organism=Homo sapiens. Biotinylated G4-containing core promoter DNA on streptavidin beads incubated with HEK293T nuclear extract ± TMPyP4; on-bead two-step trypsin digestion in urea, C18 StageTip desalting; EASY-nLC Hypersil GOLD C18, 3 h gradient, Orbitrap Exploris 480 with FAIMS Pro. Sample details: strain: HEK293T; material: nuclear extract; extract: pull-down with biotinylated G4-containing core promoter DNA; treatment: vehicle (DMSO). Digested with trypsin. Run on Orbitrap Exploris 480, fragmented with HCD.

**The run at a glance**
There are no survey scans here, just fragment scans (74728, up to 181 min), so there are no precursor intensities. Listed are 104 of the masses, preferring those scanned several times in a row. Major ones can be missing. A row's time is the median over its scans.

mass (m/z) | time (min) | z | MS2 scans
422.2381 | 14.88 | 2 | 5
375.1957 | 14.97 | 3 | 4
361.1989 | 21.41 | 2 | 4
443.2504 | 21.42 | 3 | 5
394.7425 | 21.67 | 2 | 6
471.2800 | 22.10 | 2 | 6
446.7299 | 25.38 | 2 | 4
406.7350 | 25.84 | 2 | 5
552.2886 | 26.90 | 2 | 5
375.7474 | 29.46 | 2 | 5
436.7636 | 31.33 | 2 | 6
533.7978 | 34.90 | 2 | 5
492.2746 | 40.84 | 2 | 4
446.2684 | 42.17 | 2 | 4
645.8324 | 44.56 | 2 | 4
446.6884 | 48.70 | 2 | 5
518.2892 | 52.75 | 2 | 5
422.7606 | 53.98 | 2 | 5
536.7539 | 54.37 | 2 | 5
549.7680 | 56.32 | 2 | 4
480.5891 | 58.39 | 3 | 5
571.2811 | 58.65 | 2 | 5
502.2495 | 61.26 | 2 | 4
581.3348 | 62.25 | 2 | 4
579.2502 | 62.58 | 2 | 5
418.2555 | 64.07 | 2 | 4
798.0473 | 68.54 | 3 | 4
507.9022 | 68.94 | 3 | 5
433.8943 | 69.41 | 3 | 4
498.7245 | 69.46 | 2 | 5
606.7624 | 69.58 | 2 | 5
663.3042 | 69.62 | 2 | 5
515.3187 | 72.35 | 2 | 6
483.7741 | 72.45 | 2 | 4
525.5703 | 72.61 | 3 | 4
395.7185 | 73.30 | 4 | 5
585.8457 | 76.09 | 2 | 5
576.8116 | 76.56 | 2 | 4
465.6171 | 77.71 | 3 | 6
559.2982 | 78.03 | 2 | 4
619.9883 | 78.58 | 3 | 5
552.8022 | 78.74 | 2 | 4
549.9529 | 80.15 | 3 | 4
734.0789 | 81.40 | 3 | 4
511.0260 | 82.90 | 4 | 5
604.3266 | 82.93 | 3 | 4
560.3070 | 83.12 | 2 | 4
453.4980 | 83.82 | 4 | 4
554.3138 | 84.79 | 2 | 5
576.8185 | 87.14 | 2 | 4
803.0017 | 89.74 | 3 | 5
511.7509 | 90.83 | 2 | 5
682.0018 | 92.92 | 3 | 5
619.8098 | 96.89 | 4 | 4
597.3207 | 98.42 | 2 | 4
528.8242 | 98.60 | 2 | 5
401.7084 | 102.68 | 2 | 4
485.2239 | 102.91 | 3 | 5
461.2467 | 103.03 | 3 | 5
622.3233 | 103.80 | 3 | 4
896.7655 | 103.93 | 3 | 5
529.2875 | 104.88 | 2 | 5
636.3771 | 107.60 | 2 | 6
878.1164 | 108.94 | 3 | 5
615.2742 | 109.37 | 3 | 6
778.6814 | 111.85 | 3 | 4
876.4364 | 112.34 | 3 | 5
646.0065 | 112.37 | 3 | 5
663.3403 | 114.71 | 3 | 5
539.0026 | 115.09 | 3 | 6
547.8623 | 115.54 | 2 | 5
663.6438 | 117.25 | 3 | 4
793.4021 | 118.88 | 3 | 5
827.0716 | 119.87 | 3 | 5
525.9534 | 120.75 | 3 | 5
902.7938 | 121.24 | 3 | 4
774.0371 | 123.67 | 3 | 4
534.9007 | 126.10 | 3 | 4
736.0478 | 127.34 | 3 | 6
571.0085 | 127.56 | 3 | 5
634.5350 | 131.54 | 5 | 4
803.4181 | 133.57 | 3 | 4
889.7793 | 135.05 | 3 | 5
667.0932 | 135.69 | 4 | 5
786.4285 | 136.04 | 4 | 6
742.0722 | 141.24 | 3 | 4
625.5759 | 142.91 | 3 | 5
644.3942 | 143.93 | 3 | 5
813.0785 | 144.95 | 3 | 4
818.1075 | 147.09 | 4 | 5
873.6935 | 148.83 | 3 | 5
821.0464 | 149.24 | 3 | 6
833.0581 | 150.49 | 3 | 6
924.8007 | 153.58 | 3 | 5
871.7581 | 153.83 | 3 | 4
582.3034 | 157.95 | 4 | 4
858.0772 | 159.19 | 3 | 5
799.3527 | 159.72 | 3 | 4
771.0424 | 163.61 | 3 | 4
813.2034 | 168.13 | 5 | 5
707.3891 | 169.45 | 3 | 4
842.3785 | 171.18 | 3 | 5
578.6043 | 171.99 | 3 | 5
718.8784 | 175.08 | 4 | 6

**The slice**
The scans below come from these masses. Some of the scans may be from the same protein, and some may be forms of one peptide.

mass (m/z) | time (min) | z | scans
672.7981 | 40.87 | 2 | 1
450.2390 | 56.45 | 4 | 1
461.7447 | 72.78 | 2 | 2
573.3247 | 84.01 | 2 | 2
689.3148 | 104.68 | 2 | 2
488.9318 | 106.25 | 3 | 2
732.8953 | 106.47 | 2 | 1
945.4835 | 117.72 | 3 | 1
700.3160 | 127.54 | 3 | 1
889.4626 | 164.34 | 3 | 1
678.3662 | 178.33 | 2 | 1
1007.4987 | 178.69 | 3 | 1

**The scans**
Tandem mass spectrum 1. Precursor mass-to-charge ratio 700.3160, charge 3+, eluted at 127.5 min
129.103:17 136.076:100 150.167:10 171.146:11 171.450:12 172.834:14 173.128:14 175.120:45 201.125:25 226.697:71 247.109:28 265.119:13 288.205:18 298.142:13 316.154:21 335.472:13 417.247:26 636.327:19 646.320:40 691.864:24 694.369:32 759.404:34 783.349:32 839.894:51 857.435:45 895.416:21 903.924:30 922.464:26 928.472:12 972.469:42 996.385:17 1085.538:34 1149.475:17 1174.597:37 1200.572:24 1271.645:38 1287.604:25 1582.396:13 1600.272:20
Suggested sequence: EYQLNDSAAYYLNDLER with a sodium ion in place of a proton (+21.982 Da); the site is not settled, highly likely
Protein: Guanine nucleotide-binding protein G(i) subunit alpha-2 (GNAI2, P04899)
Peak assignments:
136.076 immonium Y
839.894 y14++
175.120 y1
646.320 y5
759.404 y6
1085.538 y8
783.349 y13++
903.924 y15++
417.247 y3
922.464 y7
895.416 y15-NH3++
265.119 a2

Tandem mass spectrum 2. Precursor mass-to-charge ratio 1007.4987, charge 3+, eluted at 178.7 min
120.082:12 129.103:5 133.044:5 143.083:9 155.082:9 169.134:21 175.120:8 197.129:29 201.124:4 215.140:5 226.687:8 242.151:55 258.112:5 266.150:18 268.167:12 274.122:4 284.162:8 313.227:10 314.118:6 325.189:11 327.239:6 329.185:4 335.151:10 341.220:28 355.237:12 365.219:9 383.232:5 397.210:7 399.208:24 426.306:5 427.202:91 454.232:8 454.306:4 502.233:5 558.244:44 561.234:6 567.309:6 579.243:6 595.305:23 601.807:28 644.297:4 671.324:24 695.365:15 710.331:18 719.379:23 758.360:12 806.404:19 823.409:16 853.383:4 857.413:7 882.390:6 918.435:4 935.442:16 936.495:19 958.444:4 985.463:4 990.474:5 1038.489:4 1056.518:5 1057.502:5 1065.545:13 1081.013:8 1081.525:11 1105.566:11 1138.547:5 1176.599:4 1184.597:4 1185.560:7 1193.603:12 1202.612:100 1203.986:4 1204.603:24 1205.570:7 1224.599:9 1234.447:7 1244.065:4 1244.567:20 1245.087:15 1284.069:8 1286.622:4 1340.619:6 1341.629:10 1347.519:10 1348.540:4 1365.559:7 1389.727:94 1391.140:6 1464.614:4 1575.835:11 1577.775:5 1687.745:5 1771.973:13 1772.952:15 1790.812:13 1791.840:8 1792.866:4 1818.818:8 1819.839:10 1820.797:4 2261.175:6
Suggested sequence: C[Pyro-carbamidomethyl]LGLMLSSEFGAPVSVPVQEILDFIC[Carbamidomethyl]R, more likely than not
Protein: Proline-, glutamic acid- and leucine-rich protein 1 (PELP1, Q8IZL8), if the peptide is right
Peak assignments:
1389.727 y11
427.202 b4
558.244 b5
399.208 a4
671.324 b6
595.305 y4
936.495 y7
266.150 internal-PVS-H2O
710.331 y5
823.409 y6
695.365 y11++
1065.545 y8
758.360 b7
268.167 internal-APV
120.082 immonium F
1193.603 y9
325.189 internal-PVQ
1575.835 y13
335.151 y2
454.232 internal-PVQE
175.120 y1
284.162 internal-PVS
314.118 b3
383.232 internal-PVSV
133.044 immonium C(cam)

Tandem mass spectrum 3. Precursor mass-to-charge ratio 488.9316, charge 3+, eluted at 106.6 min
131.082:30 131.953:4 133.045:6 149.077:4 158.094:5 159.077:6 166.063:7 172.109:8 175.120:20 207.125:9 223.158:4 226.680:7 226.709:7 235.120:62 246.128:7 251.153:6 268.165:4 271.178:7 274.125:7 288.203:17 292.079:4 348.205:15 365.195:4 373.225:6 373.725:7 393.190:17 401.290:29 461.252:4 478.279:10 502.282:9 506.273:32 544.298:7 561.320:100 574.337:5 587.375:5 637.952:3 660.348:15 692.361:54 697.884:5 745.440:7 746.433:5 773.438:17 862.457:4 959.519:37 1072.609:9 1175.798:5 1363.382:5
Suggested sequence: SAPHLPGLMC[Carbamidomethyl]LLR, almost certain
Protein: Proline-, glutamic acid- and leucine-rich protein 1 (PELP1, Q8IZL8)
Peak assignments:
561.320 y4
235.120 internal-PH
692.361 y5
959.519 y8
506.273 b5
131.082 a2
401.290 y3
175.120 y1
288.203 y2
393.190 b4
773.438 b8
348.205 internal-PHL
660.348 b7
478.279 a5
1072.609 y9
502.282 internal-PHLPG
207.125 internal-PH-CO
274.125 internal-C[Carbamidomethyl]L
745.440 a8
271.178 y2-NH3
544.298 y4-NH3
246.128 internal-C[Carbamidomethyl]L-CO
159.077 b2
251.153 internal-HL
133.045 immonium C(cam)
158.094 y1-NH3
292.079 internal-MC[Carbamidomethyl]
862.457 y7
365.195 a4
223.158 internal-HL-CO
268.165 internal-LPG

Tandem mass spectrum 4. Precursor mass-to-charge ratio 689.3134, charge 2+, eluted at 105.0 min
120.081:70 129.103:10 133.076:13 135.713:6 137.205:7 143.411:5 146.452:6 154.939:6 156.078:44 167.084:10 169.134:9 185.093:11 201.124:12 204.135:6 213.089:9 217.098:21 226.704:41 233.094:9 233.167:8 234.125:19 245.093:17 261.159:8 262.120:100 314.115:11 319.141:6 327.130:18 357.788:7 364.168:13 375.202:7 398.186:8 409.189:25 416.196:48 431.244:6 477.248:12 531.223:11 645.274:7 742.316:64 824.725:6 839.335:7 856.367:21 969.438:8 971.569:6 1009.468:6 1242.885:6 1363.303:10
Suggested sequence: FNFLNPNDPYH, almost certain
Protein: Splicing factor 3A subunit 1 (SF3A1, Q15459)
Peak assignments:
262.120 b2
120.081 immonium F
742.316 y6
416.196 y3
156.078 y1
409.189 b3
856.367 y7
234.125 a2
327.130 internal-PND
245.093 b2-NH3
185.093 internal-DP-CO
531.223 y4
213.089 internal-DP
969.438 y8
398.186 y3-H2O
233.167 internal-FL-CO
261.159 internal-FL
839.335 y7-NH3
375.202 internal-NFL
319.141 y2

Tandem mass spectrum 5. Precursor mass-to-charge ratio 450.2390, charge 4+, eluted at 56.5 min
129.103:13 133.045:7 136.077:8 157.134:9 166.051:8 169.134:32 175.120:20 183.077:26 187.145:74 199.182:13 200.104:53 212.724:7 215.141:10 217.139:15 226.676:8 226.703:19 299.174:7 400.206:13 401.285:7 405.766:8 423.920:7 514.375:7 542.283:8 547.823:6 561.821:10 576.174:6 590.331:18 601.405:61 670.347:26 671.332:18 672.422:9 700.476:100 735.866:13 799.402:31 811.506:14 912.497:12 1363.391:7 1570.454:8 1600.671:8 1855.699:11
Suggested sequence: TILMC[Carbamidomethyl]GPLIKEETHR, almost certain
Protein: Proline-, glutamic acid- and leucine-rich protein 1 (PELP1, Q8IZL8)
Peak assignments:
187.145 a2
799.402 y6
670.347 y11++
175.120 y1
590.331 y10++
400.206 y6++
735.866 y12++
912.497 y7
561.821 y9++
215.141 b2
133.045 immonium C(cam)

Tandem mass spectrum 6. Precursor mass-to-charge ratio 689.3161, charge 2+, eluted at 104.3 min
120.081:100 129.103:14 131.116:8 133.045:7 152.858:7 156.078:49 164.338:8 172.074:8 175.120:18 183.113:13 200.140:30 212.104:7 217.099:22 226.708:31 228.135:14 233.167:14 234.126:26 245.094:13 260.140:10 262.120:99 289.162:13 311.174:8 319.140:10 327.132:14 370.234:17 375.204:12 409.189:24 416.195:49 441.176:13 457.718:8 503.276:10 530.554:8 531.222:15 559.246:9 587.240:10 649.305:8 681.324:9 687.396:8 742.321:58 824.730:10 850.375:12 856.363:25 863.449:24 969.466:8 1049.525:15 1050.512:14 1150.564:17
Same precursor as scan 4. Recurring here: scan 4's b2, b3, y1, y2, y3, y4, y6 and y7.
Suggested sequence: FNFLNPNDPYH, almost certain
Protein: Splicing factor 3A subunit 1 (SF3A1, Q15459)
Peak assignments:
120.081 immonium F
262.120 b2
742.321 y6
416.195 y3
156.078 y1
200.140 internal-LN-CO
234.126 a2
856.363 y7
409.189 b3
531.222 y4
228.135 internal-LN
327.132 internal-PND
441.176 internal-NPND
245.094 b2-NH3
375.204 internal-NFL
319.140 y2
212.104 internal-NP

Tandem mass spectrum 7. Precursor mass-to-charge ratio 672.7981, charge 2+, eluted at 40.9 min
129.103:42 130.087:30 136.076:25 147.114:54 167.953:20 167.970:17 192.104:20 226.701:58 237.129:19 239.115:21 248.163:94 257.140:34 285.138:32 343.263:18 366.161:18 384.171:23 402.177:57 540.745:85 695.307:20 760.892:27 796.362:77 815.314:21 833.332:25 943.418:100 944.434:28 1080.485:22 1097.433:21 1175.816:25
Suggested sequence: YTHFTC[Carbamidomethyl]ATDTK, almost certain
Protein: Guanine nucleotide-binding protein G(i) subunit alpha-2 (GNAI2, P04899) (or a close relative)
Peak assignments:
943.418 y8
248.163 y2
540.745 y9++
796.362 y7
402.177 b3
147.114 y1
129.103 y1-H2O
257.140 internal-HF-CO
285.138 internal-HF
130.087 y1-NH3
136.076 immonium Y
384.171 b3-H2O
1080.485 y9
1097.433 b9
239.115 internal-TH
695.307 y6
237.129 a2

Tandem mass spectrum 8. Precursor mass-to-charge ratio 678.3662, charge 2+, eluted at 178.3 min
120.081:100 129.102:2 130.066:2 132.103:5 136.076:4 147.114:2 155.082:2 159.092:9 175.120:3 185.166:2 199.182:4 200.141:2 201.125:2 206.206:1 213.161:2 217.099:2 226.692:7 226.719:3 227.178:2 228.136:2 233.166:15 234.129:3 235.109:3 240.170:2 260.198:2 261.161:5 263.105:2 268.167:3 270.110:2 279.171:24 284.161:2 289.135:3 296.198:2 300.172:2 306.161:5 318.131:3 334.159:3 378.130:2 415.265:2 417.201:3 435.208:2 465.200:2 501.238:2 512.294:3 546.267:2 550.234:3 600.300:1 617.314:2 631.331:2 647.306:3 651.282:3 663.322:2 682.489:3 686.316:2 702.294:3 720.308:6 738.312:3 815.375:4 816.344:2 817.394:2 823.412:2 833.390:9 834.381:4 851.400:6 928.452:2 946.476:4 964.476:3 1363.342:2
Suggested sequence: WFTDTSIILFL, almost certain
Protein: Guanine nucleotide-binding protein G(i) subunit alpha-2 (GNAI2, P04899) (or a close relative)
Peak assignments:
120.081 immonium F
279.171 y2
833.390 b7-H2O
159.092 immonium W
720.308 b6-H2O
851.400 b7
132.103 y1
261.161 y2-H2O
306.161 a2
946.476 b8-H2O
199.182 internal-II-CO
334.159 b2
318.131 internal-TDT
550.234 b4
738.312 b6
964.476 b8
651.282 b5
417.201 b3-H2O
465.200 internal-FTDT
227.178 internal-II
435.208 b3
201.125 internal-SI

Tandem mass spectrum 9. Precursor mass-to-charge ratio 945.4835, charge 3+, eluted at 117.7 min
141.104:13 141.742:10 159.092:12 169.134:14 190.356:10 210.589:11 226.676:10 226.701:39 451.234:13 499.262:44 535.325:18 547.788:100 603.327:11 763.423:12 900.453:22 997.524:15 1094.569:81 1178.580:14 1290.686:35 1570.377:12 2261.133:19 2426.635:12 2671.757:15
Suggested sequence: VPPLQPMGPTC[Carbamidomethyl]PTPAPVPPPEAPSPFR, highly likely
Protein: Proline-, glutamic acid- and leucine-rich protein 1 (PELP1, Q8IZL8)
Peak assignments:
547.788 y10++
1094.569 y10
499.262 y9++
1290.686 y12
900.453 y8
535.325 b5
997.524 y9
1178.580 b11
169.134 a2
763.423 b7
603.327 y5

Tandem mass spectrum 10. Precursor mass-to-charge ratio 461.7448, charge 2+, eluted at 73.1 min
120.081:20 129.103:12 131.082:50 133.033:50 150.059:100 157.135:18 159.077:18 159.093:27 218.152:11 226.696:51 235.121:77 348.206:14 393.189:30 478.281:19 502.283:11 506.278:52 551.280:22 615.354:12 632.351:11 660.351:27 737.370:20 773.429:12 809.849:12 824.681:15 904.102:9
Compared with scan 3, the neutral mass is about 542.30 Da lighter. The peaks in common include scan 3's b2, b4, b5, b7 and b8. Shifted by that mass: scan 3's y5 to 150.059 (y1 here).
Suggested sequence: SAPHLPGLM, almost certain
Protein: Proline-, glutamic acid- and leucine-rich protein 1 (PELP1, Q8IZL8)
Peak assignments:
150.059 y1
235.121 internal-PH
506.278 b5
131.082 a2
393.189 b4
660.351 b7
478.281 a5
159.077 b2
348.206 internal-PHL
773.429 b8
502.283 internal-PHLPG
632.351 a7

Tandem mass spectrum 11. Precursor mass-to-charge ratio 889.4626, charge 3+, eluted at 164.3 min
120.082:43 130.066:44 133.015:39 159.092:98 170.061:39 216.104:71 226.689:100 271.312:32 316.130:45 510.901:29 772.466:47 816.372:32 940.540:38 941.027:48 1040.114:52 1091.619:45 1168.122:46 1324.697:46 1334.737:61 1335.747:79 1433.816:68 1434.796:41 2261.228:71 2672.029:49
Suggested sequence: WEEGSPTPVLHVGWATFLVQSLGR, highly likely
Protein: Menin (MEN1, O00255)
Peak assignments:
159.092 immonium W
1335.747 y12 isotope
1433.816 y13
1334.737 y12
772.466 y7
1091.619 y10
316.130 b2
120.082 immonium F
940.540 y17++

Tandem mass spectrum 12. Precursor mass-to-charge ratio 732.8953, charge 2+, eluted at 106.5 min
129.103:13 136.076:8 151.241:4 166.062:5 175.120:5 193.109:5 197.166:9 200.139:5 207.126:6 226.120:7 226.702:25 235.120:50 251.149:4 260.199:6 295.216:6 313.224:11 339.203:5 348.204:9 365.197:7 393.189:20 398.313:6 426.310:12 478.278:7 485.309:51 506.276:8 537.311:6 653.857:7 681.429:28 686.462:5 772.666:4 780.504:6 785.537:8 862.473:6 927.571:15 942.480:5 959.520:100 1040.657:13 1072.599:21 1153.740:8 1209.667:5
Same neutral mass as scan 3, in a different charge state and at about the same time. Shared peaks include scan 3's b4, b5, y1, y7, y8 and y9.
Suggested sequence: SAPHLPGLMC[Carbamidomethyl]LLR, almost certain
Protein: Proline-, glutamic acid- and leucine-rich protein 1 (PELP1, Q8IZL8)
Peak assignments:
959.520 y8
1072.599 y9
393.189 b4
348.204 internal-PHL
506.276 b5
653.857 y11++
478.278 a5
365.197 a4
862.473 y7
942.480 y8-NH3
1209.667 y10
175.120 y1

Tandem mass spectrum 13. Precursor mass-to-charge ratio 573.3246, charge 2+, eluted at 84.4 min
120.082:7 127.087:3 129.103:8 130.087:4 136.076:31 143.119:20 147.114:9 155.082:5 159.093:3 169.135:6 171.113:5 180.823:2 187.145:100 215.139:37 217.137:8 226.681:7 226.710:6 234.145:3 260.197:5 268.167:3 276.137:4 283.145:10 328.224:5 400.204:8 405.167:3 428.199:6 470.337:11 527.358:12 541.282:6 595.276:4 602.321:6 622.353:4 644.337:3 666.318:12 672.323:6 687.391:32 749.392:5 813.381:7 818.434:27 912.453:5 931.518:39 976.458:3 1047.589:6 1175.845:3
Compared with scan 5, the neutral mass is about 652.29 Da lighter. Recurring here: that scan's b2. Shifted by that mass: that scan's y6 to 147.114 (y1 here), y7 to 260.197 (y2 here).
Suggested sequence: TILMC[Carbamidomethyl]GPLIK, almost certain
Protein: Proline-, glutamic acid- and leucine-rich protein 1 (PELP1, Q8IZL8)
Peak assignments:
187.145 a2
931.518 y8
215.139 b2
687.391 y6
818.434 y7
527.358 y5
470.337 y4
147.114 y1
129.103 y1-H2O
428.199 internal-C[Carbamidomethyl]GPL
155.082 internal-GP
328.224 b3
260.197 y2
130.087 y1-NH3
268.167 internal-GPL
405.167 internal-LMC[Carbamidomethyl]
127.087 internal-GP-CO

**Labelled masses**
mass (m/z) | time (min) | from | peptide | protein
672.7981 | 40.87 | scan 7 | YTHFTC[Carbamidomethyl]ATDTK | GNAI2 (or a close relative)
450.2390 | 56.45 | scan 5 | TILMC[Carbamidomethyl]GPLIKEETHR | PELP1
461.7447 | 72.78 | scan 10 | SAPHLPGLM | PELP1
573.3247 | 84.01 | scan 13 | TILMC[Carbamidomethyl]GPLIK | PELP1
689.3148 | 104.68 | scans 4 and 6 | FNFLNPNDPYH | SF3A1
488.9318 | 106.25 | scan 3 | SAPHLPGLMC[Carbamidomethyl]LLR | PELP1
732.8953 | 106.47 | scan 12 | SAPHLPGLMC[Carbamidomethyl]LLR | PELP1
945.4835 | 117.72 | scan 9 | VPPLQPMGPTC[Carbamidomethyl]PTPAPVPPPEAPSPFR | PELP1
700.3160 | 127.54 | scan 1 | EYQLNDSAAYYLNDLER and a sodium ion in place of a proton (+21.982 Da), position not fixed by the fragments | GNAI2
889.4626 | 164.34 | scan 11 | WEEGSPTPVLHVGWATFLVQSLGR | MEN1
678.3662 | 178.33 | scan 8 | WFTDTSIILFL | GNAI2 (or a close relative)
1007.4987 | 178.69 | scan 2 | C[Pyro-carbamidomethyl]LGLMLSSEFGAPVSVPVQEILDFIC[Carbamidomethyl]R (uncertain) | PELP1, if the peptide is right

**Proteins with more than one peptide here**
- Scans 1, 7 and 8: 3 peptides of Guanine nucleotide-binding protein G(i) subunit alpha-2 (GNAI2, P04899). These scans cover residues 146-162, 259-269 and 321-331 of its 355 residues. 2 of the peptides could also come from a close relative.
- Scans 3, 5, 9, 10, 12 and 13: 5 peptides of Proline-, glutamic acid- and leucine-rich protein 1 (PELP1, Q8IZL8). These scans cover residues 62-74, 532-546 and 635-661 of its 1130 residues. Scan 2 may belong here too.